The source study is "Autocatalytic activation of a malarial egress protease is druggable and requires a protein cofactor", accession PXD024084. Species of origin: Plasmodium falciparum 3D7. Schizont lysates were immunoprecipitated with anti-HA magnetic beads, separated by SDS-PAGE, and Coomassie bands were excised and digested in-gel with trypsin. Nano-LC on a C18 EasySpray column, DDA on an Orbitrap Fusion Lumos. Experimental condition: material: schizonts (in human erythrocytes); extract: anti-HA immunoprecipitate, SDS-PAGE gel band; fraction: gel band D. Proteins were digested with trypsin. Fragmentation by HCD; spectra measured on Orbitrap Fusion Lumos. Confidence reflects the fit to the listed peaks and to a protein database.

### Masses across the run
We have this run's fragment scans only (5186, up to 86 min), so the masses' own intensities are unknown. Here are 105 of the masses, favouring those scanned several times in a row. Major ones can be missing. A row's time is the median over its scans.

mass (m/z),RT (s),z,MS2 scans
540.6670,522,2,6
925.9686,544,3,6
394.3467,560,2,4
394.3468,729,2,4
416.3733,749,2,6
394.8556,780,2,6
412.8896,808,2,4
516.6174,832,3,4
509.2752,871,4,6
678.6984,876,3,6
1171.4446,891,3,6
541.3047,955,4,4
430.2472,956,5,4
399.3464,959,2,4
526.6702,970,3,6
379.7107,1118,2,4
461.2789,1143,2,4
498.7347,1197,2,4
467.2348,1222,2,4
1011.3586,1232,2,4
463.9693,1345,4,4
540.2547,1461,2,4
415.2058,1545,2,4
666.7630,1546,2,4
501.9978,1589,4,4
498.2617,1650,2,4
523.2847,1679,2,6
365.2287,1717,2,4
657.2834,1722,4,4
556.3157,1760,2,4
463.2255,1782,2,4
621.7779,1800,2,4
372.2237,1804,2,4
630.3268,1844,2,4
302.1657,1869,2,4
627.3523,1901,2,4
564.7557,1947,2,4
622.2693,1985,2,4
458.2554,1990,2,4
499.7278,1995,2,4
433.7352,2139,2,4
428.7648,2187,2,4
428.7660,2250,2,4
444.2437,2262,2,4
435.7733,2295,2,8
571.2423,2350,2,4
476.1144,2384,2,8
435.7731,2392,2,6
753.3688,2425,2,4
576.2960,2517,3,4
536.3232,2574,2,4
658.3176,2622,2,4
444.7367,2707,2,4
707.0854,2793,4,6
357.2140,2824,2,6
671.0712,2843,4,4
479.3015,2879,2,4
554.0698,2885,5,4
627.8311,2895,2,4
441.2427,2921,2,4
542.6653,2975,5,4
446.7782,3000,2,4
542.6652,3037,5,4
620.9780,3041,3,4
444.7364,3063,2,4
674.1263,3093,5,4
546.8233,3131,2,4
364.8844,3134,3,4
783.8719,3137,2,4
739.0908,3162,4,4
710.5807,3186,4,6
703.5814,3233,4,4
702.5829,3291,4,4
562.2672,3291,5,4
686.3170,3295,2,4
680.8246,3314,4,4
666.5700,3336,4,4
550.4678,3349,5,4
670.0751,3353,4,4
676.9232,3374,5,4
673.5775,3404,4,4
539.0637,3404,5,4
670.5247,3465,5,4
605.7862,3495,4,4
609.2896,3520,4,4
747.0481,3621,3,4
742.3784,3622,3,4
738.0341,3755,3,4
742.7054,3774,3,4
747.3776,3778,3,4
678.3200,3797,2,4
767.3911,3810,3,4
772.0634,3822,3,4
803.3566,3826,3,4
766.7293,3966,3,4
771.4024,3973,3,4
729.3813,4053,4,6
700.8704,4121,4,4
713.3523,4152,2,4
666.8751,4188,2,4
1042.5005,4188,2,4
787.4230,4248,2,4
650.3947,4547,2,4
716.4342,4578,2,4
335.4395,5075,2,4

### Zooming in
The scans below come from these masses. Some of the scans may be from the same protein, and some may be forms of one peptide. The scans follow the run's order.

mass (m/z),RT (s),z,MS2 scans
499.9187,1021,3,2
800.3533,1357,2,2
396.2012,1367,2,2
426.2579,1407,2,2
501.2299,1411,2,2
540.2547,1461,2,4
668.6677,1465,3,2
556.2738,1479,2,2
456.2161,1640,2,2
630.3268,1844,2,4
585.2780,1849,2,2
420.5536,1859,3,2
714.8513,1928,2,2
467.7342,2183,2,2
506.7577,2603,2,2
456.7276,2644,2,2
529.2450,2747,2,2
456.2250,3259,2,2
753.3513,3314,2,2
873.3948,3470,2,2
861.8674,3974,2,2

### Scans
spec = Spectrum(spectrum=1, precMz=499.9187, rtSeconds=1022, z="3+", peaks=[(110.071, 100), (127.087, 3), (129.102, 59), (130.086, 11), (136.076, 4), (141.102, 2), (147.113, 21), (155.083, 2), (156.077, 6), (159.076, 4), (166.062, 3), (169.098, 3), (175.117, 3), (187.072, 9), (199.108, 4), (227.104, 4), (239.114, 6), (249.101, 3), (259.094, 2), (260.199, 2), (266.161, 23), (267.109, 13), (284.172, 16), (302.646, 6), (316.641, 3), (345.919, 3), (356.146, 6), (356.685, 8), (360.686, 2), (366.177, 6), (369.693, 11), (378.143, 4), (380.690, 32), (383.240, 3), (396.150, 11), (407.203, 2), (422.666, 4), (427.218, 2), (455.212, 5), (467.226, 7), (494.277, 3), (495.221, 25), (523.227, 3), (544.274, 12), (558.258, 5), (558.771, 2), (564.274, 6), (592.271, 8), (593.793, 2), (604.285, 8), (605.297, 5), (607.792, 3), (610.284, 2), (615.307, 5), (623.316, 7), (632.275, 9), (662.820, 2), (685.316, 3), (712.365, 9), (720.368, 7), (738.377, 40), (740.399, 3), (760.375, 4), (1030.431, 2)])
Annotation: 147.11 (y1 +K), 284.17 (y2 +H), 383.24 (y3 +V), 738.38 (y6 +PEE), 369.69 (y6 2+), 267.11 (b2 +HE), 396.15 (b3 +E), 495.22 (b4 +V), 632.28 (b5 +H), 316.64 (b5 2+), 760.38 (b6 +K), 380.69 (b6 2+), 558.26 (b9 2+ +PEE), 607.79 (b10 2+ +V), 129.10 (y1-H2O), 130.09 (y1-NH3), 266.16 (y2-H2O), 494.28 (y4-H2O), 623.32 (y5-H2O), 720.37 (y6-H2O), 360.69 (y6-H2O 2+), 249.10 (b2-H2O), 378.14 (b3-H2O), 239.11 (a2), 467.23 (a4), 604.29 (a5), 199.11 (int(PE-CO)), 227.10 (int(PE)), 259.09 (int(EE)), 356.15 (int(PEE)), 366.18 (int(EVH)), 455.21 (int(PEEV)), 592.27 (int(PEEVH)), 110.07 (Imm-H)
ID: HEEVHKPEEVHK - 0.99
Protein: Parasite-infected erythrocyte surface protein (PF3D7_0501200, Q8I488)

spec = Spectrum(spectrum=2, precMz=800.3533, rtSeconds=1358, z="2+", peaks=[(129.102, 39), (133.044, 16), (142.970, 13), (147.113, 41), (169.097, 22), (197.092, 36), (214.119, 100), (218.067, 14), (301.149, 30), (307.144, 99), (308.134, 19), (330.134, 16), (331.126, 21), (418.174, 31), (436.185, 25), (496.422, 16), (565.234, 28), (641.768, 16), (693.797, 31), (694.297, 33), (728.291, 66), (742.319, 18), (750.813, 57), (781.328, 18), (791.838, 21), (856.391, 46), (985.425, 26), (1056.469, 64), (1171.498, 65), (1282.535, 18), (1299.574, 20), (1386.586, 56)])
Annotation: 147.11 (y1 +K), 307.14 (y2 +C[Carbamidomethyl]), 436.19 (y3 +E), 565.23 (y4 +E), 728.29 (y5 +Y), 856.39 (y6 +K), 985.43 (y7 +E), 1056.47 (y8 +A), 1171.50 (y9 +D), 1299.57 (y10 +Q), 1386.59 (y11 +S), 693.80 (y11 2+), 750.81 (y12 2+ +N), 214.12 (b2 +VN), 301.15 (b3 +S), 129.10 (y1-H2O), 418.17 (y3-H2O), 1282.54 (y10-NH3), 641.77 (y10-NH3 2+), 197.09 (b2-NH3), 791.84 (parent-NH3 2+), 331.13 (int(SQD)), 133.04 (Imm-C(cam)), 694.30 (y11 2+ isotope)
ID: VNSQDAEKYEEC[Carbamidomethyl]K - 0.99
Protein: Serine-repeat antigen protein 6 (SERA6, Q9TY96)

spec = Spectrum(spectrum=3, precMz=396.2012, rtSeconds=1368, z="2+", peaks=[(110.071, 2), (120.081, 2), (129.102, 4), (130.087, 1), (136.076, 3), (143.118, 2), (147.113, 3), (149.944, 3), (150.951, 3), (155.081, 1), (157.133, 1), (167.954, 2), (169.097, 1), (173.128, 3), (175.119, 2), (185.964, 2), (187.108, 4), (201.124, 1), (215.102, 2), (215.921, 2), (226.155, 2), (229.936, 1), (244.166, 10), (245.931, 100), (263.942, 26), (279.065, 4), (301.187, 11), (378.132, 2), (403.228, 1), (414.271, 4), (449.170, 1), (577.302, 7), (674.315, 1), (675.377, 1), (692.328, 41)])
Annotation: 147.11 (y1 +K), 244.17 (y2 +P), 301.19 (y3 +G), 414.27 (y4 +L), 577.30 (y5 +M[Dioxidation]), 692.33 (y6 +D), 215.10 (b2 +VD), 378.13 (b3 +M[Dioxidation]), 129.10 (y1-H2O), 130.09 (y1-NH3), 226.16 (y2-H2O), 674.32 (y6-H2O), 187.11 (a2), 449.17 (int(DM[Dioxidation]LG))
ID: VDM[Dioxidation]LGPK - 0.90
Protein: Serine-repeat antigen protein 6 (SERA6, Q9TY96)

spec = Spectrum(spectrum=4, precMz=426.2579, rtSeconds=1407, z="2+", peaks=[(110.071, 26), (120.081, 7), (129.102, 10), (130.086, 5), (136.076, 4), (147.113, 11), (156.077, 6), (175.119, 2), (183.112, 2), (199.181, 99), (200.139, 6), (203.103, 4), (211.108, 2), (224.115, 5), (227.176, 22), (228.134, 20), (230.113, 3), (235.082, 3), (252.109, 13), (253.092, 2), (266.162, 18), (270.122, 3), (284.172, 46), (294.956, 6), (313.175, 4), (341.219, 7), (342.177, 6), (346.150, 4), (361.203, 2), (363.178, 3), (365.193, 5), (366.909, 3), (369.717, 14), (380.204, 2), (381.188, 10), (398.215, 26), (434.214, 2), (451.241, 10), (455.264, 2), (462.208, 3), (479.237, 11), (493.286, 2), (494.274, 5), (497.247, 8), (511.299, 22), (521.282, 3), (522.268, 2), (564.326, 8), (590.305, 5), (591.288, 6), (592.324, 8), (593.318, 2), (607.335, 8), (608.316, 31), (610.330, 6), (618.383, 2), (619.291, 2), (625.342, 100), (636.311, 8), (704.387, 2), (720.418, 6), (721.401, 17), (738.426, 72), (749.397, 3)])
Annotation: 147.11 (y1 +K), 284.17 (y2 +H), 398.22 (y3 +N), 511.30 (y4 +L), 625.34 (y5 +N), 313.18 (y5 2+), 738.43 (y6 +L), 369.72 (y6 2+), 227.18 (b2 +IL), 341.22 (b3 +N), 129.10 (y1-H2O), 130.09 (y1-NH3), 266.16 (y2-H2O), 380.20 (y3-H2O), 381.19 (y3-NH3), 493.29 (y4-H2O), 494.27 (y4-NH3), 608.32 (y5-NH3), 721.40 (y6-NH3), 361.20 (y6-NH3 2+), 199.18 (a2), 200.14 (int(LN-CO)), 224.12 (int(NH-CO)), 228.13 (int(LN)), 252.11 (int(NH)), 342.18 (int(NLN)), 365.19 (int(LNH)), 455.26 (int(LNLN)), 479.24 (int(NLNH)), 110.07 (Imm-H)
ID: ILNLNHK - 0.99
Protein: Ring-infected erythrocyte surface antigen (PF3D7_1149200, Q8IHN1)

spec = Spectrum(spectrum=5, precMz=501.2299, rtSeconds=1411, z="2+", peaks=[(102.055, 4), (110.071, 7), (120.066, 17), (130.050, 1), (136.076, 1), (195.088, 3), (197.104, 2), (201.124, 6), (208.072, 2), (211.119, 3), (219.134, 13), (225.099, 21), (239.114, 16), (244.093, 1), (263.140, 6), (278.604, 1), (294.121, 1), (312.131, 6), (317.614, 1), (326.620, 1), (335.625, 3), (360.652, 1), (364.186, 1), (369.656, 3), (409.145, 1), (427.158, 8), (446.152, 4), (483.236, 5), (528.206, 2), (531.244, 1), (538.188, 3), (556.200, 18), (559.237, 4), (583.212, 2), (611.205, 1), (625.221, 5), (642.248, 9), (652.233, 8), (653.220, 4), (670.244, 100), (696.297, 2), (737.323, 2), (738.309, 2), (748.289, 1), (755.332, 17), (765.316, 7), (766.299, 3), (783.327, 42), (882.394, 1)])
Annotation: 120.07 (y1 +T), 219.13 (y2 +V), 225.10 (b2 +SH), 312.13 (b3 +S), 427.16 (b4 +D), 556.20 (b5 +E), 278.60 (b5 2+), 670.24 (b6 +N), 335.63 (b6 2+), 783.33 (b7 +I), 882.39 (b8 +V), 102.06 (y1-H2O), 201.12 (y2-H2O), 294.12 (b3-H2O), 409.15 (b4-H2O), 538.19 (b5-H2O), 652.23 (b6-H2O), 653.22 (b6-NH3), 326.62 (b6-H2O 2+), 765.32 (b7-H2O), 766.30 (b7-NH3), 197.10 (a2), 528.21 (a5), 642.25 (a6), 755.33 (a7), 244.09 (int(EN)), 446.15 (int(SDEN)), 110.07 (Imm-H)
ID: SHSDENIVT - 0.99
Protein: Serine-repeat antigen protein 6 (SERA6, Q9TY96)

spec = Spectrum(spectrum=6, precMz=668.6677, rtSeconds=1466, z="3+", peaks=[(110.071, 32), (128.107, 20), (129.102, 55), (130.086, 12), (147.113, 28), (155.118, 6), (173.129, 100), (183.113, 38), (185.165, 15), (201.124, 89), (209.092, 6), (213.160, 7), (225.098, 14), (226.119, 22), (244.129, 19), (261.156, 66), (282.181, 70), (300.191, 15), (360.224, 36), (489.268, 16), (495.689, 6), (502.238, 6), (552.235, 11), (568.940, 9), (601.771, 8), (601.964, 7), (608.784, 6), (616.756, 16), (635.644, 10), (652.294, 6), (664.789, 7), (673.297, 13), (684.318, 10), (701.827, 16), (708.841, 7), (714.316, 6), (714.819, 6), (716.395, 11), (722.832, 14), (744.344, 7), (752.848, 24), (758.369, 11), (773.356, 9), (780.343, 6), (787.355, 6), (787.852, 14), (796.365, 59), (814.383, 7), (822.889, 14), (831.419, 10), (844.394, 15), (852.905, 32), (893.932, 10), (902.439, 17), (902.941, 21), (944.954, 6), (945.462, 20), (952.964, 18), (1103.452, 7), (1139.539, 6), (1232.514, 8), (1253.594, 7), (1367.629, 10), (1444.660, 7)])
Annotation: none
ID: unassigned

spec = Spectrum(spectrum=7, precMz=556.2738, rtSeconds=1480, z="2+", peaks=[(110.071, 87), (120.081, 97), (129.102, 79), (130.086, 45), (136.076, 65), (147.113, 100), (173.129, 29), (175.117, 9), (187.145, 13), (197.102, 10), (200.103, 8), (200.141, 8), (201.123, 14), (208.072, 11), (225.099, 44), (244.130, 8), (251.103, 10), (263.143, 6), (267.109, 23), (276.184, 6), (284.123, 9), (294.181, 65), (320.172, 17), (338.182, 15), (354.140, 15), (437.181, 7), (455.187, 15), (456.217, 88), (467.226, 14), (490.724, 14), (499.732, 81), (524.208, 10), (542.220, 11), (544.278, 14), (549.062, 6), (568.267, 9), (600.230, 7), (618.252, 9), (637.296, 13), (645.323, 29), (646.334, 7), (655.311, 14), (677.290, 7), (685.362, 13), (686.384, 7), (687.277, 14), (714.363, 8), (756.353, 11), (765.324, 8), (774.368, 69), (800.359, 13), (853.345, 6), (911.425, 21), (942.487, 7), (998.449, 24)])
Annotation: 147.11 (y1 +K), 294.18 (y2 +F), 544.28 (y4 +SY), 645.32 (y5 +T), 774.37 (y6 +E), 911.43 (y7 +H), 456.22 (y7 2+), 998.45 (y8 +S), 499.73 (y8 2+), 201.12 (b2 +IS), 338.18 (b3 +H), 467.23 (b4 +E), 568.27 (b5 +T), 655.31 (b6 +S), 129.10 (y1-H2O), 130.09 (y1-NH3), 756.35 (y6-H2O), 490.72 (y8-H2O 2+), 320.17 (b3-H2O), 637.30 (b6-H2O), 800.36 (b7-H2O), 173.13 (a2), 197.10 (int(SH-CO)), 225.10 (int(SH)), 251.10 (int(SY)), 267.11 (int(HE)), 354.14 (int(SHE)), 455.19 (int(SHET)), 110.07 (Imm-H), 120.08 (Imm-F), 136.08 (Imm-Y)
ID: ISHETSYFK - 0.99
Protein: Serine-repeat antigen protein 6 (SERA6, Q9TY96)

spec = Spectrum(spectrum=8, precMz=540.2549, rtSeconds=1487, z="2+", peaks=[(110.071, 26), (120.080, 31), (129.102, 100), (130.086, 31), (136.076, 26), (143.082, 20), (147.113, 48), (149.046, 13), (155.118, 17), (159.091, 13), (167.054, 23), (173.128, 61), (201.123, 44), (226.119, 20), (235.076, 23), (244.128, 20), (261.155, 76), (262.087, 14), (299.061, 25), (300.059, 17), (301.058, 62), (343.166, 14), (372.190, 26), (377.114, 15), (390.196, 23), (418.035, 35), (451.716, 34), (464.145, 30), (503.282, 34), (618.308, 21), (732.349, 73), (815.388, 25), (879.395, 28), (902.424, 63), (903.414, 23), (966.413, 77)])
Annotation: 147.11 (y1 +K), 261.16 (y2 +N), 390.20 (y3 +E), 503.28 (y4 +L), 618.31 (y5 +D), 732.35 (y6 +N), 879.40 (y7 +M[Oxidation]), 966.41 (y8 +S), 201.12 (b2 +LS), 129.10 (y1-H2O), 130.09 (y1-NH3), 244.13 (y2-NH3), 372.19 (y3-H2O), 815.39 (y7-CH4SO), 902.42 (y8-CH4SO), 173.13 (a2), 235.08 (int(SM[Oxidation])), 262.09 (int(M[Oxidation]N)), 377.11 (int(M[Oxidation]ND)), 464.15 (int(SM[Oxidation]ND))
ID: LSM[Oxidation]NDLENK - 0.99
Protein: Ring-infected erythrocyte surface antigen (PF3D7_0102200, Q8I0U6)

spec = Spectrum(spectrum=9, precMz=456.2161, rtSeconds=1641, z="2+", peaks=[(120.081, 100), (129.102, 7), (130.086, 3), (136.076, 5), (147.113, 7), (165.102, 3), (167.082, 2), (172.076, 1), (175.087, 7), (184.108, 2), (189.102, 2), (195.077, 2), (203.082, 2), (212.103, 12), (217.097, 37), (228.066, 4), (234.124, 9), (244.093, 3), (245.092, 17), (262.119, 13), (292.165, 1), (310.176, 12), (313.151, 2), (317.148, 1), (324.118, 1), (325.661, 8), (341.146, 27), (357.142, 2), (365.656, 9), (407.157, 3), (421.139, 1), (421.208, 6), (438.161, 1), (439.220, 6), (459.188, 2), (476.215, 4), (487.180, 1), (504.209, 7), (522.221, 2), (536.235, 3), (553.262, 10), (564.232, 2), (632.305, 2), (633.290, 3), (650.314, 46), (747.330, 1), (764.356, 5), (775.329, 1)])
Annotation: 147.11 (y1 +K), 310.18 (y2 +Y), 439.22 (y3 +E), 553.26 (y4 +N), 650.31 (y5 +P), 325.66 (y5 2+), 764.36 (y6 +N), 262.12 (b2 +FN), 129.10 (y1-H2O), 130.09 (y1-NH3), 292.17 (y2-H2O), 421.21 (y3-H2O), 536.24 (y4-NH3), 632.31 (y5-H2O), 633.29 (y5-NH3), 317.15 (y5-NH3 2+), 747.33 (y6-NH3), 245.09 (b2-NH3), 234.12 (a2), 184.11 (int(NP-CO)), 212.10 (int(NP)), 244.09 (int(NE)), 341.15 (int(PNE)), 407.16 (int(NEY)), 504.21 (int(PNEY)), 120.08 (Imm-F), 136.08 (Imm-Y)
ID: FNPNEYK - 0.99
Protein: Serine-repeat antigen protein 6 (SERA6, Q9TY96)

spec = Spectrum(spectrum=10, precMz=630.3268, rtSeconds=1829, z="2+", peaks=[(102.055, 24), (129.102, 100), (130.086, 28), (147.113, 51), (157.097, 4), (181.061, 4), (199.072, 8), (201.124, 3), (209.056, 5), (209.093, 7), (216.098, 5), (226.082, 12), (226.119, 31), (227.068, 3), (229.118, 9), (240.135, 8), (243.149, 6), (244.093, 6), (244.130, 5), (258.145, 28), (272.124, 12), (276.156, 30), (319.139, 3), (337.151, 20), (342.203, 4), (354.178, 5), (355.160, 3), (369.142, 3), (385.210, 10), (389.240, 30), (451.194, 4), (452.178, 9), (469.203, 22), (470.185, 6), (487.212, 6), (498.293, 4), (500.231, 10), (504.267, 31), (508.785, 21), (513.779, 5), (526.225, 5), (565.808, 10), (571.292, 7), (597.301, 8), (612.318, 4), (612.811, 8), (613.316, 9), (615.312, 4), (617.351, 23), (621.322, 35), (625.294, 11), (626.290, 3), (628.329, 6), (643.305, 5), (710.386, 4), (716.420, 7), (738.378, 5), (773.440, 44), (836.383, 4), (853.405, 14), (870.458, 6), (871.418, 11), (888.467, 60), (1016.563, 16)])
Annotation: 147.11 (y1 +K), 276.16 (y2 +E), 389.24 (y3 +L), 504.27 (y4 +D), 617.35 (y5 +I), 716.42 (y6 +V), 773.44 (y7 +G), 888.47 (y8 +N[Deamidated]), 1016.56 (y9 +K), 508.79 (y9 2+), 565.81 (y10 2+ +N), 244.09 (b2 +EN), 487.21 (b4 +KN[Deamidated]), 643.31 (b6 +GV), 871.42 (b8 +ID), 129.10 (y1-H2O), 130.09 (y1-NH3), 258.15 (y2-H2O), 870.46 (y8-H2O), 226.08 (b2-H2O), 227.07 (b2-NH3), 354.18 (b3-H2O), 355.16 (b3-NH3), 469.20 (b4-H2O), 470.19 (b4-NH3), 526.23 (b5-H2O), 625.29 (b6-H2O), 738.38 (b7-H2O), 853.41 (b8-H2O), 102.06 (a1), 216.10 (a2), 615.31 (a6), 621.32 (parent-H2O 2+), 157.10 (int(GV)), 201.12 (int(ID-CO)), 229.12 (int(ID)), 244.13 (int(KN[Deamidated])), 272.12 (int(N[Deamidated]GV)), 342.20 (int(IDL)), 385.21 (int(N[Deamidated]GVI))
ID: ENKN[Deamidated]GVIDLEK - 0.99
Protein: Serine-repeat antigen protein 6 (SERA6, Q9TY96)

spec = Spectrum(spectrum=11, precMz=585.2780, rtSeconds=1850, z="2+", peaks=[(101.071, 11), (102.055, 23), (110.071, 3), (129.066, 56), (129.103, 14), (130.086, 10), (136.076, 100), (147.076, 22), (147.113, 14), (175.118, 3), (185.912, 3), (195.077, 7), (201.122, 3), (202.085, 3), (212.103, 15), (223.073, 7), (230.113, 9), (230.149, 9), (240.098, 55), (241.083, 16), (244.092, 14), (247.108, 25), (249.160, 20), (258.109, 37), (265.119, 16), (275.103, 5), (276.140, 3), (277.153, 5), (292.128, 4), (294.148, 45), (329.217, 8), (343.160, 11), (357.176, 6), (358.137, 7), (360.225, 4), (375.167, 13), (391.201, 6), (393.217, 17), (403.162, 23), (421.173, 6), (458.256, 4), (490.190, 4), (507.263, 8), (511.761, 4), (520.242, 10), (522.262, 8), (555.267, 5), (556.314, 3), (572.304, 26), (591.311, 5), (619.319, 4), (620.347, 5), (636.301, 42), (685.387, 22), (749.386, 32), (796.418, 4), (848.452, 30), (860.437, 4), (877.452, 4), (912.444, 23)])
Annotation: 147.11 (y1 +K), 294.15 (y2 +M[Oxidation]), 393.22 (y3 +V), 522.26 (y4 +E), 636.30 (y5 +N), 749.39 (y6 +I), 912.44 (y7 +Y), 258.11 (b2 +EQ), 421.17 (b3 +Y), 129.10 (y1-H2O), 130.09 (y1-NH3), 230.15 (y2-CH4SO), 276.14 (y2-H2O), 329.22 (y3-CH4SO), 572.30 (y5-CH4SO), 685.39 (y6-CH4SO), 848.45 (y7-CH4SO), 240.10 (b2-H2O), 241.08 (b2-NH3), 403.16 (b3-H2O), 102.06 (a1), 230.11 (a2), 244.09 (int(NE)), 249.16 (int(YI-CO)), 277.15 (int(YI)), 292.13 (int(QY)), 343.16 (int(NEV)), 357.18 (int(INE)), 391.20 (int(YIN)), 520.24 (int(YINE)), 101.07 (Imm-Q), 136.08 (Imm-Y)
ID: EQYINEVM[Oxidation]K - 0.99
Protein: Parasite-infected erythrocyte surface protein (PF3D7_0501200, Q8I488)

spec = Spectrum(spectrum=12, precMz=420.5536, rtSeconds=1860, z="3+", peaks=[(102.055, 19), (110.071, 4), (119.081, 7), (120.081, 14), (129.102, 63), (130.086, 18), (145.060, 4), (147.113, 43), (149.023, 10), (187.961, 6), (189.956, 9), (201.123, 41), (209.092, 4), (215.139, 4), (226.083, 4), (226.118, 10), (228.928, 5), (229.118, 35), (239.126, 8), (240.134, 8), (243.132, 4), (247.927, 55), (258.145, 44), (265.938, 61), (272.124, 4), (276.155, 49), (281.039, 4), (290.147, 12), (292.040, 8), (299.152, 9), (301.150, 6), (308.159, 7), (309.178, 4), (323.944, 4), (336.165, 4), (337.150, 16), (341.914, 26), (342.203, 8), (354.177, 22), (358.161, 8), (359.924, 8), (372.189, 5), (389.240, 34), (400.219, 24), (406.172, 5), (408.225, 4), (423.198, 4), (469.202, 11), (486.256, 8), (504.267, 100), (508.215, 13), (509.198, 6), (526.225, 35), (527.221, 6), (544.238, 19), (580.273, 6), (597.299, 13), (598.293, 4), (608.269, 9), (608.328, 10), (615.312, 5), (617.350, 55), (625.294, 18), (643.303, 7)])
Same neutral mass as scan 10, at another charge. The peaks in common include scan 10's b6, y1, y2, y3, y4 and y5.
Annotation: 147.11 (y1 +K), 276.16 (y2 +E), 389.24 (y3 +L), 504.27 (y4 +D), 617.35 (y5 +I), 309.18 (y5 2+), 372.19 (b3 +ENK), 544.24 (b5 +N[Deamidated]G), 643.30 (b6 +V), 129.10 (y1-H2O), 130.09 (y1-NH3), 258.15 (y2-H2O), 486.26 (y4-H2O), 226.08 (b2-H2O), 354.18 (b3-H2O), 469.20 (b4-H2O), 526.23 (b5-H2O), 625.29 (b6-H2O), 102.06 (a1), 615.31 (a6), 201.12 (int(ID-CO)), 215.14 (int(LE-CO)), 229.12 (int(ID)), 243.13 (int(LE)), 272.12 (int(N[Deamidated]GV)), 301.15 (int(KN[Deamidated]G)), 342.20 (int(IDL)), 358.16 (int(DLE)), 400.22 (int(KN[Deamidated]GV))
ID: ENKN[Deamidated]GVIDLEK - 0.98
Protein: Serine-repeat antigen protein 6 (SERA6, Q9TY96)

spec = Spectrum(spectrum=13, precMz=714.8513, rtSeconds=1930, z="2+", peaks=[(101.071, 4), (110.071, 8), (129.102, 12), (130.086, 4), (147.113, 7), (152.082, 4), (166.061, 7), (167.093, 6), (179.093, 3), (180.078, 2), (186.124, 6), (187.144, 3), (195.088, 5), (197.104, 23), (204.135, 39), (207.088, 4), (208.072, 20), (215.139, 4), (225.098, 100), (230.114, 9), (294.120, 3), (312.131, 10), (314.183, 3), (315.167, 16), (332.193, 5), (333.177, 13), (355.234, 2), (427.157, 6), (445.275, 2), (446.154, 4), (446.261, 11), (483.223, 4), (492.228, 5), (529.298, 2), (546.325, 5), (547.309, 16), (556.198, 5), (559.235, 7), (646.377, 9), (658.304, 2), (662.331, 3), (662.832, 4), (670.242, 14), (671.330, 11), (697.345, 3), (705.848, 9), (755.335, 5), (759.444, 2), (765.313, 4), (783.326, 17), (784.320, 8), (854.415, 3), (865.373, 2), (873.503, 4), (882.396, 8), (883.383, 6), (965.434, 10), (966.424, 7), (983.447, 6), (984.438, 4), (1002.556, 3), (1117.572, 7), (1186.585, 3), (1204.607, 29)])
Against scan 5, this peptide measures about 427.24 Da heavier. Recurring here: that scan's b2, b3, b4, b5, b6, b7 and b8. Moved by the same mass, divided by the ion's charge: scan 5's b5 2+ to 492.23 (b9 2+ here), y1 to 547.31 (y5 here), y2 to 646.38 (y6 here).
Annotation: 147.11 (y1 +K), 204.14 (y2 +G), 333.18 (y3 +Q[Deamidated]), 446.26 (y4 +L), 547.31 (y5 +T), 646.38 (y6 +V), 873.50 (y8 +NI), 1002.56 (y9 +E), 1117.57 (y10 +D), 1204.61 (y11 +S), 671.33 (y12 2+ +H), 225.10 (b2 +SH), 312.13 (b3 +S), 427.16 (b4 +D), 556.20 (b5 +E), 670.24 (b6 +N), 783.33 (b7 +I), 882.40 (b8 +V), 983.45 (b9 +T), 492.23 (b9 2+), 129.10 (y1-H2O), 130.09 (y1-NH3), 186.12 (y2-H2O), 315.17 (y3-H2O), 529.30 (y5-H2O), 662.33 (y12-H2O 2+), 207.09 (b2-H2O), 294.12 (b3-H2O), 765.31 (b7-H2O), 865.37 (b8-NH3), 965.43 (b9-H2O), 966.42 (b9-NH3), 483.22 (b9-H2O 2+), 197.10 (a2), 755.34 (a7), 705.85 (parent-H2O 2+), 187.14 (int(TL-CO)), 215.14 (int(TL)), 446.15 (int(SDEN)), 110.07 (Imm-H), 662.83 (y12-H2O 2+ isotope)
ID: SHSDENIVTLQ[Deamidated]GK - 0.90
Protein: Serine-repeat antigen protein 6 (SERA6, Q9TY96)

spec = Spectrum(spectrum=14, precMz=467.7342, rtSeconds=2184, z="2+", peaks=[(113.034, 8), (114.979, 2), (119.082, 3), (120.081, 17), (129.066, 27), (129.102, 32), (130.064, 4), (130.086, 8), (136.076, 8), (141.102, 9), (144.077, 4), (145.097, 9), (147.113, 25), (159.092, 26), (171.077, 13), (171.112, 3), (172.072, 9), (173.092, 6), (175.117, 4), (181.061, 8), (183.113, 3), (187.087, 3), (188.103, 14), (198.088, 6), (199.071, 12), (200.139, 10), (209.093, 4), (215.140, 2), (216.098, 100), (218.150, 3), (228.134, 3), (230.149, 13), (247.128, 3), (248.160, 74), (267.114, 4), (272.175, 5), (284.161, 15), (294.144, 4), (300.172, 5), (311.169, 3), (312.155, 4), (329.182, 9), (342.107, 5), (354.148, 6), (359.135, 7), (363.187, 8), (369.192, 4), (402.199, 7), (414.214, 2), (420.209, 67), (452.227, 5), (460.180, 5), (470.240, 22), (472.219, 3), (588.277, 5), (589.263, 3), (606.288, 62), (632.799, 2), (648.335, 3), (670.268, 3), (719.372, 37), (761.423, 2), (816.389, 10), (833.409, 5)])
Annotation: 147.11 (y1 +K), 248.16 (y2 +T), 363.19 (y3 +D), 420.21 (y4 +G), 606.29 (y5 +W), 719.37 (y6 +L), 833.41 (y7 +N), 216.10 (b2 +TN), 329.18 (b3 +L), 129.10 (y1-H2O), 130.09 (y1-NH3), 230.15 (y2-H2O), 402.20 (y4-H2O), 588.28 (y5-H2O), 589.26 (y5-NH3), 816.39 (y7-NH3), 198.09 (b2-H2O), 199.07 (b2-NH3), 311.17 (b3-H2O), 312.16 (b3-NH3), 188.10 (a2), 200.14 (int(NL-CO)), 228.13 (int(NL)), 272.18 (int(LW-CO)), 300.17 (int(LW)), 359.14 (int(WGD)), 414.21 (int(NLW)), 460.18 (int(WGDT)), 472.22 (int(LWGD)), 159.09 (Imm-W)
ID: TNLWGDTK - 0.99
Protein: Serine-repeat antigen protein 6 (SERA6, Q9TY96)

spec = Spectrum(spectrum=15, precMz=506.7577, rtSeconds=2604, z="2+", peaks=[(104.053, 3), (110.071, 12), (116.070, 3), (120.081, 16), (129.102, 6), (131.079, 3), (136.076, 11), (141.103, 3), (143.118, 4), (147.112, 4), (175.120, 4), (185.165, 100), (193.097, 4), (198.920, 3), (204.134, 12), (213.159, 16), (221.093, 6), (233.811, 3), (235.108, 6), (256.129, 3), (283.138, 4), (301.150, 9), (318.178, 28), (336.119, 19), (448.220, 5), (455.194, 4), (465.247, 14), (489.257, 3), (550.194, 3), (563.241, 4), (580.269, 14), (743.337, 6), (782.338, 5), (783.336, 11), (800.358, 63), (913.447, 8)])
Annotation: 147.11 (y1 +K), 204.13 (y2 +G), 318.18 (y3 +N), 465.25 (y4 +F), 580.27 (y5 +D), 743.34 (y6 +Y), 800.36 (y7 +G), 913.45 (y8 +I), 213.16 (b2 +VI), 129.10 (y1-H2O), 301.15 (y3-NH3), 448.22 (y4-NH3), 563.24 (y5-NH3), 783.34 (y7-NH3), 185.17 (a2), 193.10 (int(GY-CO)), 221.09 (int(GY)), 336.12 (int(GYD)), 120.08 (Imm-F), 136.08 (Imm-Y)
ID: VIGYDFNGK - 0.99
Protein: Serine-repeat antigen protein 6 (SERA6, Q9TY96)

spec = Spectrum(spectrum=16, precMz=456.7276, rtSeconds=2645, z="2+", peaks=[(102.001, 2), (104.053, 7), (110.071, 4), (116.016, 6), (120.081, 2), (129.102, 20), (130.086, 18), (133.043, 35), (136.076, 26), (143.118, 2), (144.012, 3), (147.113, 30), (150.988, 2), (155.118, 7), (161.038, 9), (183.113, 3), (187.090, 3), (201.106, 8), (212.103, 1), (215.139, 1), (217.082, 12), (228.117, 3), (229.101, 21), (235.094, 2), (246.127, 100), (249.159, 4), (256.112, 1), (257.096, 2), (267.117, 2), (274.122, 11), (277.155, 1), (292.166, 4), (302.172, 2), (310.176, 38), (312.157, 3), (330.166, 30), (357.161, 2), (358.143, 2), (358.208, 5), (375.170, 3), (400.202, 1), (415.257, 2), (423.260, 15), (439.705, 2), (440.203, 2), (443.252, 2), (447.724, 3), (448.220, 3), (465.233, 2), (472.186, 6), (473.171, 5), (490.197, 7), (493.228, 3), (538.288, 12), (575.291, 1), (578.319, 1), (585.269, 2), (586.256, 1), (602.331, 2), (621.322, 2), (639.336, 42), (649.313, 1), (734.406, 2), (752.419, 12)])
Annotation: 147.11 (y1 +K), 310.18 (y2 +Y), 423.26 (y3 +L), 538.29 (y4 +D), 639.34 (y5 +T), 752.42 (y6 +L), 274.12 (b2 +C[Carbamidomethyl]L), 375.17 (b3 +T), 490.20 (b4 +D), 129.10 (y1-H2O), 130.09 (y1-NH3), 292.17 (y2-H2O), 621.32 (y5-H2O), 734.41 (y6-H2O), 256.11 (b2-H2O), 357.16 (b3-H2O), 472.19 (b4-H2O), 585.27 (b5-H2O), 133.04 (a1), 246.13 (a2), 447.72 (parent-H2O 2+), 448.22 (parent-NH3 2+), 215.14 (int(LT)), 217.08 (int(TD)), 249.16 (int(LY-CO)), 277.16 (int(LY)), 312.16 (int(LTD-H2O)), 330.17 (int(LTD)), 443.25 (int(LTDL)), 493.23 (int(TDLY)), 136.08 (Imm-Y)
ID: C[Carbamidomethyl]LTDLYK - 0.99
Protein: Serine-repeat antigen protein 6 (SERA6, Q9TY96)

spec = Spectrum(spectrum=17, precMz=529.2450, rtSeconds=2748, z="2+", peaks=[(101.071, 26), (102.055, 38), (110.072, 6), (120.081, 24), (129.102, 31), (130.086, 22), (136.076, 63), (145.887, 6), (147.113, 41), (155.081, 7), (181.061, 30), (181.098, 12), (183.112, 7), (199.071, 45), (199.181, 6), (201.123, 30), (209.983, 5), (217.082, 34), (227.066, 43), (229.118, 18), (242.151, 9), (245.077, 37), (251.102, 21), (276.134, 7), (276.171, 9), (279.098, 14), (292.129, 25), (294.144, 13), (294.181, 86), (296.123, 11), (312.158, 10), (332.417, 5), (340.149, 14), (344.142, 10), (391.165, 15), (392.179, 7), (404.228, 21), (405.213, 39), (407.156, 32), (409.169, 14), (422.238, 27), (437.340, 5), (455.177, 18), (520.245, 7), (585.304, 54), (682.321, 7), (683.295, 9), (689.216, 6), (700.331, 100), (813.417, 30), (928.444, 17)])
Annotation: 147.11 (y1 +K), 294.18 (y2 +F), 422.24 (y3 +Q), 585.30 (y4 +Y), 700.33 (y5 +D), 813.42 (y6 +L), 928.44 (y7 +D), 245.08 (b2 +ED), 129.10 (y1-H2O), 130.09 (y1-NH3), 276.17 (y2-H2O), 404.23 (y3-H2O), 405.21 (y3-NH3), 682.32 (y5-H2O), 227.07 (b2-H2O), 340.15 (b3-H2O), 455.18 (b4-H2O), 102.06 (a1), 217.08 (a2), 520.25 (parent-H2O 2+), 201.12 (int(DL-CO)), 229.12 (int(DL)), 251.10 (int(DY-CO)), 276.13 (int(QF)), 279.10 (int(DY)), 292.13 (int(YQ)), 392.18 (int(LDY)), 407.16 (int(DYQ)), 101.07 (Imm-Q), 120.08 (Imm-F), 136.08 (Imm-Y)
ID: EDLDYQFK - 0.99
Protein: Serine-repeat antigen protein 6 (SERA6, Q9TY96)

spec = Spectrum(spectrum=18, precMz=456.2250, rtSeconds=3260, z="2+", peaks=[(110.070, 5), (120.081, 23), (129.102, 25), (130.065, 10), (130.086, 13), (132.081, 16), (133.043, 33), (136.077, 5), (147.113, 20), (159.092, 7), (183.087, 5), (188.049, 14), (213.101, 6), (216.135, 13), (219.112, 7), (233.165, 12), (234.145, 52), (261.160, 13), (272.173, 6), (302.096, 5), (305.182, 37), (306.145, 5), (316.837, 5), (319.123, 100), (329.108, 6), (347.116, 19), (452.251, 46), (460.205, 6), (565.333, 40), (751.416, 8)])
Annotation: 147.11 (y1 +K), 234.15 (y2 +S), 305.18 (y3 +A), 452.25 (y4 +F), 565.33 (y5 +I), 751.42 (y6 +W), 347.12 (b2 +C[Carbamidomethyl]W), 460.21 (b3 +I), 129.10 (y1-H2O), 130.09 (y1-NH3), 216.14 (y2-H2O), 329.11 (b2-H2O), 133.04 (a1), 319.12 (a2), 219.11 (int(FA)), 233.17 (int(IF-CO)), 261.16 (int(IF)), 306.15 (int(FAS)), 120.08 (Imm-F), 159.09 (Imm-W)
ID: C[Carbamidomethyl]WIFASK - 0.99
Protein: Serine-repeat antigen protein 6 (SERA6, Q9TY96)

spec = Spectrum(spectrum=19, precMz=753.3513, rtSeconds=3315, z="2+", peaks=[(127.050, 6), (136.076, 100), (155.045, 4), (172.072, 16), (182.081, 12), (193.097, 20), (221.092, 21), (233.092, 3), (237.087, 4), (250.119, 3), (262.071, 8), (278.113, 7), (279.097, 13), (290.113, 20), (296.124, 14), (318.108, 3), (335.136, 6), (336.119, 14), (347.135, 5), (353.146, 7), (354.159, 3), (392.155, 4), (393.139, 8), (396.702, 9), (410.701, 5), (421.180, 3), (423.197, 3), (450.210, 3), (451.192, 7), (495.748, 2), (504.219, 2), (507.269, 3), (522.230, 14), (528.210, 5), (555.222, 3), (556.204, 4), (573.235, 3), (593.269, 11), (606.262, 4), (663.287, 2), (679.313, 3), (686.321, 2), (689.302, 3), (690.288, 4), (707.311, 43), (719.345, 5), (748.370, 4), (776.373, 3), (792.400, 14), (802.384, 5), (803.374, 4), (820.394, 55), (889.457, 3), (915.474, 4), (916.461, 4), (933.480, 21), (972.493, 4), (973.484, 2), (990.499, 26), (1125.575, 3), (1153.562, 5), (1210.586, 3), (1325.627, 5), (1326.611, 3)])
Annotation: 182.08 (y1 +Y), 296.12 (y2 +N), 353.15 (y3 +G), 573.24 (y5 +GY), 451.19 (b4), 522.23 (b5 +A), 593.27 (b6 +A), 707.31 (b7 +N), 354.16 (b7 2+), 820.39 (b8 +I), 410.70 (b8 2+), 933.48 (b9 +I), 990.50 (b10 +G), 1153.56 (b11 +Y), 1210.59 (b12 +G), 278.11 (y2-H2O), 279.10 (y2-NH3), 335.14 (y3-H2O), 336.12 (y3-NH3), 556.20 (y5-NH3), 504.22 (b5-H2O), 689.30 (b7-H2O), 690.29 (b7-NH3), 802.38 (b8-H2O), 803.37 (b8-NH3), 915.47 (b9-H2O), 916.46 (b9-NH3), 972.49 (b10-H2O), 423.20 (a4), 679.31 (a7), 792.40 (a8), 1125.58 (a11), 172.07 (int(GN)), 193.10 (int(GY-CO)), 221.09 (int(GY)), 392.16 (int(GYGN)), 421.18 (int(PDHA)), 606.26 (int(PDHAAN)), 136.08 (Imm-Y)
ID: TPDHAANIIGYGNY - 0.99
Protein: Serine-repeat antigen protein 6 (SERA6, Q9TY96)

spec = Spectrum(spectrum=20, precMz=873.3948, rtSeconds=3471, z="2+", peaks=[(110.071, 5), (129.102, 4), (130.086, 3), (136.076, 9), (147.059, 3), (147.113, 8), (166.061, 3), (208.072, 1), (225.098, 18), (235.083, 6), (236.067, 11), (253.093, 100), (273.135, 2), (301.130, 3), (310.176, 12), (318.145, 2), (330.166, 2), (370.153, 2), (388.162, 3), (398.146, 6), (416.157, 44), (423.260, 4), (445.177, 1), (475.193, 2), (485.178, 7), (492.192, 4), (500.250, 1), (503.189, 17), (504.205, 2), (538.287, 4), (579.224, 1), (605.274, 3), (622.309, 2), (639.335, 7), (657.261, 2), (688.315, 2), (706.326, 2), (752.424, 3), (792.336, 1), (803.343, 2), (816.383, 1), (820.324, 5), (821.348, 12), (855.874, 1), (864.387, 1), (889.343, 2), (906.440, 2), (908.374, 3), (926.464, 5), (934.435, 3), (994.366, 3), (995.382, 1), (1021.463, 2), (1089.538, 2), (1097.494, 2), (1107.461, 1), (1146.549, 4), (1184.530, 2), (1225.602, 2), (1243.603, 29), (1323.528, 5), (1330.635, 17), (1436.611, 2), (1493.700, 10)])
Against scan 16, this peptide measures about 833.33 Da heavier. Shared peaks include that scan's y1, y2, y3, y4, y5 and y6. Shifted by that mass: scan 16's b2 to 1107.46 (b9 here), b4 to 1323.53 (b11 here).
Annotation: 147.11 (y1 +K), 310.18 (y2 +Y), 423.26 (y3 +L), 538.29 (y4 +D), 639.34 (y5 +T), 752.42 (y6 +L), 926.46 (y7 +C[Propionamide]), 1089.54 (y8 +Y), 1146.55 (y9 +G), 1243.60 (y10 +P), 622.31 (y10 2+), 1330.64 (y11 +S), 1493.70 (y12 +Y), 253.09 (b2 +DH), 416.16 (b3 +Y), 503.19 (b4 +S), 657.26 (b6 +PG), 820.32 (b7 +Y), 994.37 (b8 +C[Propionamide]), 1107.46 (b9 +L), 1323.53 (b11 +TD), 1436.61 (b12 +L), 129.10 (y1-H2O), 130.09 (y1-NH3), 1225.60 (y10-H2O), 235.08 (b2-H2O), 398.15 (b3-H2O), 485.18 (b4-H2O), 225.10 (a2), 388.16 (a3), 475.19 (a4), 792.34 (a7), 864.39 (parent-H2O 2+), 273.14 (int(HY-CO)), 301.13 (int(HY)), 318.15 (int(PGY)), 330.17 (int(LTD)), 492.19 (int(PGYC[Propionamide])), 605.27 (int(PGYC[Propionamide]L)), 706.33 (int(PGYC[Propionamide]LT)), 110.07 (Imm-H), 136.08 (Imm-Y)
ID: DHYSPGYC[Propionamide]LTDLYK - 0.90
Protein: Serine-repeat antigen protein 6 (SERA6, Q9TY96)

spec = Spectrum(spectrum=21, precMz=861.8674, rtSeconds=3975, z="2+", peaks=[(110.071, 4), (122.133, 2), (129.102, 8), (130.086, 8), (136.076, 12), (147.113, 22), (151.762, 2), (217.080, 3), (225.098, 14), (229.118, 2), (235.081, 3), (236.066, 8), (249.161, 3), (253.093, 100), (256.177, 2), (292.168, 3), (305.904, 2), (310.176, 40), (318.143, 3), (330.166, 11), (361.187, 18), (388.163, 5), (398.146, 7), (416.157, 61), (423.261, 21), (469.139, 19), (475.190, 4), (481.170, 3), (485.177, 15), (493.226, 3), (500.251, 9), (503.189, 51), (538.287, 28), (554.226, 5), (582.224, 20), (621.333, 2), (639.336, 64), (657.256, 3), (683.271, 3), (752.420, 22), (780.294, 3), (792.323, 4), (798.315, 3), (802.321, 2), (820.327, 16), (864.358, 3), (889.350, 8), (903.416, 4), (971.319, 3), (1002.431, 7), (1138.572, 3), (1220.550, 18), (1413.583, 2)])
Relative to scan 20, the neutral mass is about 23.05 Da lighter. Shared peaks include scan 20's b4, b7, y1, y2, y3, y4, y5 and y6. Moved by the same mass: scan 20's b8 to 971.32, y7 to 903.42, y10 to 1220.55.
Annotation: 147.11 (y1 +K), 310.18 (y2 +Y), 423.26 (y3 +L), 538.29 (y4 +D), 639.34 (y5 +T), 752.42 (y6 +L), 903.42 (y7 +C[Trioxidation]), 1220.55 (y10 +PGY), 253.09 (b2 +DH), 416.16 (b3 +Y), 503.19 (b4 +S), 820.33 (b7 +PGY), 971.32 (b8 +C[Trioxidation]), 129.10 (y1-H2O), 130.09 (y1-NH3), 292.17 (y2-H2O), 235.08 (b2-H2O), 398.15 (b3-H2O), 485.18 (b4-H2O), 802.32 (b7-H2O), 225.10 (a2), 388.16 (a3), 217.08 (int(TD)), 229.12 (int(DL)), 318.14 (int(PGY)), 330.17 (int(LTD)), 469.14 (int(PGYC[Trioxidation])), 493.23 (int(TDLY)), 582.22 (int(PGYC[Trioxidation]L)), 683.27 (int(PGYC[Trioxidation]LT)), 110.07 (Imm-H), 136.08 (Imm-Y)
ID: DHYSPGYC[Trioxidation]LTDLYK - 0.90
Protein: Serine-repeat antigen protein 6 (SERA6, Q9TY96)

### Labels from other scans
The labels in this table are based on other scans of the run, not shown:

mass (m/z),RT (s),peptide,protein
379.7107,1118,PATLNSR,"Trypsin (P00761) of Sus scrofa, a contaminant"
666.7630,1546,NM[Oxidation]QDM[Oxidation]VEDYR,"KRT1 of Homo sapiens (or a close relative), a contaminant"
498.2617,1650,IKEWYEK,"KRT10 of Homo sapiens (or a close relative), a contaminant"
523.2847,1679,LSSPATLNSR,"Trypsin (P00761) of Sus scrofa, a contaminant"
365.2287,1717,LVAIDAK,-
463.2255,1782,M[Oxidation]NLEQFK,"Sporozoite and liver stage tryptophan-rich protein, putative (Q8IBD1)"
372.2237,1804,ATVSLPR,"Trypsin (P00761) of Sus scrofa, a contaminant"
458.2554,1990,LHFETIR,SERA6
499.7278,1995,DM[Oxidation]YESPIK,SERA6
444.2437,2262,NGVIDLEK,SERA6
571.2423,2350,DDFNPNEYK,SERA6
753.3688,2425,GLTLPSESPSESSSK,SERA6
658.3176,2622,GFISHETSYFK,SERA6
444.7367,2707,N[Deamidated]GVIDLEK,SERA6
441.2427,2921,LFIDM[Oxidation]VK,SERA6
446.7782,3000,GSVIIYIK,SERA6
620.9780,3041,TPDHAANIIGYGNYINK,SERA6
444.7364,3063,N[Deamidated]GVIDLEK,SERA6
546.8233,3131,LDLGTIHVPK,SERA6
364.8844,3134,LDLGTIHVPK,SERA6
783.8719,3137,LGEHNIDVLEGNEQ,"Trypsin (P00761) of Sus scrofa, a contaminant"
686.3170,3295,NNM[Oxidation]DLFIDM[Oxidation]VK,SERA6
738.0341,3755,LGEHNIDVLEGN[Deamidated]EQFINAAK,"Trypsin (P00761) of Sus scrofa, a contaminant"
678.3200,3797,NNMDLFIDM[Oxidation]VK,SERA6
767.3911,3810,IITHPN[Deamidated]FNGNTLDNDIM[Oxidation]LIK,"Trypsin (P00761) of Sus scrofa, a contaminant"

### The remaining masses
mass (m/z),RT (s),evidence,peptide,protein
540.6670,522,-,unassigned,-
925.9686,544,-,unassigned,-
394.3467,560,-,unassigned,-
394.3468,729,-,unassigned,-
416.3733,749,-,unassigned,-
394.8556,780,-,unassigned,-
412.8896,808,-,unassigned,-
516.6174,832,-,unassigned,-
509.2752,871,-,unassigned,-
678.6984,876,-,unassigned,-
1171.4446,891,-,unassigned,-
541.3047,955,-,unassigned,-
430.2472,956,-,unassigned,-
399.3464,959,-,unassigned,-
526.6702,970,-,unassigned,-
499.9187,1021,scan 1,HEEVHKPEEVHK,Parasite-infected erythrocyte surface protein (Q8I488)
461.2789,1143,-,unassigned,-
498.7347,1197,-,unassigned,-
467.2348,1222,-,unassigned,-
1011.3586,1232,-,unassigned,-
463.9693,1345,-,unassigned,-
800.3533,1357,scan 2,VNSQDAEKYEEC[Carbamidomethyl]K,SERA6
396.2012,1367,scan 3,VDM[Dioxidation]LGPK,SERA6
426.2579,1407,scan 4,ILNLNHK,Ring-infected erythrocyte surface antigen (Q8IHN1)
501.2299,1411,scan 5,SHSDENIVT,SERA6
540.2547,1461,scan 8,LSM[Oxidation]NDLENK,Ring-infected erythrocyte surface antigen (Q8I0U6)
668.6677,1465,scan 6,unassigned,-
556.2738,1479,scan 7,ISHETSYFK,SERA6
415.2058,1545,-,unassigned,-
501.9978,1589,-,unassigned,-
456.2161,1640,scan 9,FNPNEYK,SERA6
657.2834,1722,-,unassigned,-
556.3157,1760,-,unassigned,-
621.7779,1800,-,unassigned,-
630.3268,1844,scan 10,ENKN[Deamidated]GVIDLEK,SERA6
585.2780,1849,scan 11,EQYINEVM[Oxidation]K,Parasite-infected erythrocyte surface protein (Q8I488)
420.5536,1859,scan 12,ENKN[Deamidated]GVIDLEK,SERA6
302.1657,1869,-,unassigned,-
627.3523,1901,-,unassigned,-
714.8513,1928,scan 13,SHSDENIVTLQ[Deamidated]GK,SERA6
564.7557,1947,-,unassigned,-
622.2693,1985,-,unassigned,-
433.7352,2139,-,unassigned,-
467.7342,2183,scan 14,TNLWGDTK,SERA6
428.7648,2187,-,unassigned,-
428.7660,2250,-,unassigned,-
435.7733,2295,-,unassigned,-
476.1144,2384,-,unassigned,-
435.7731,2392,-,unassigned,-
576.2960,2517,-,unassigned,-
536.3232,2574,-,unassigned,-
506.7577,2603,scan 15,VIGYDFNGK,SERA6
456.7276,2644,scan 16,C[Carbamidomethyl]LTDLYK,SERA6
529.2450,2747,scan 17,EDLDYQFK,SERA6
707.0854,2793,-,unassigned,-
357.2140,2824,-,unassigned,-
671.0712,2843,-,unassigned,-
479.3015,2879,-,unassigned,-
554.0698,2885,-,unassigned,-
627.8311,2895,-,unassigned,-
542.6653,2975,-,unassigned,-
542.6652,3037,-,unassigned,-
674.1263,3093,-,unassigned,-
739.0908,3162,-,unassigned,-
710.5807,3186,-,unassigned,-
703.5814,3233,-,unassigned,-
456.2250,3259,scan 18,C[Carbamidomethyl]WIFASK,SERA6
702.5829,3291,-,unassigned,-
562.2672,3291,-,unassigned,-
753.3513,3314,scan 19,TPDHAANIIGYGNY,SERA6
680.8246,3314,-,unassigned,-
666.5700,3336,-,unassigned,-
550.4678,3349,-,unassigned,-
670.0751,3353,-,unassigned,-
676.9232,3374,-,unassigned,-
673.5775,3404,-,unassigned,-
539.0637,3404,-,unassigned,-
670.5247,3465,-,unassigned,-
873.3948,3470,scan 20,DHYSPGYC[Propionamide]LTDLYK,SERA6
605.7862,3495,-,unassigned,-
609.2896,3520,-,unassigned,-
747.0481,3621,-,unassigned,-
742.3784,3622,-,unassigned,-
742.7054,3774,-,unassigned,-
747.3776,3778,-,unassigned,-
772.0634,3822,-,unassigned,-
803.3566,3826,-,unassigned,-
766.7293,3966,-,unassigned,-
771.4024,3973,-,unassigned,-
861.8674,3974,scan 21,DHYSPGYC[Trioxidation]LTDLYK,SERA6
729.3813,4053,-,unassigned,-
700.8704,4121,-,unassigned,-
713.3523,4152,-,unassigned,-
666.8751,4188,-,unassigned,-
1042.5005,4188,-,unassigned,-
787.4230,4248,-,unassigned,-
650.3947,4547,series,"probably a PEG-type polymer or detergent, in a series with steps of C2H4O",-
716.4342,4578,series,"probably a PEG-type polymer or detergent, in a series with steps of C2H4O",-
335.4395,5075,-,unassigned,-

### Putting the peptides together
- Scans 1 and 11: 2 peptides of Parasite-infected erythrocyte surface protein (PF3D7_0501200, Q8I488). These scans cover residues 227-238 and 345-353 of its 408 residues.
- Scans 2, 3, 5, 7, 9, 10, 12, 13, 14, 15, 16, 17, 18, 19, 20 and 21: 14 peptides of Serine-repeat antigen protein 6 (SERA6, Q9TY96). These scans cover residues 373-379, 409-416, 456-468, 587-597, 644-650, 728-735, 752-760, 789-797, 807-820, 849-855, 985-997 and 1009-1022 of its 1031 residues.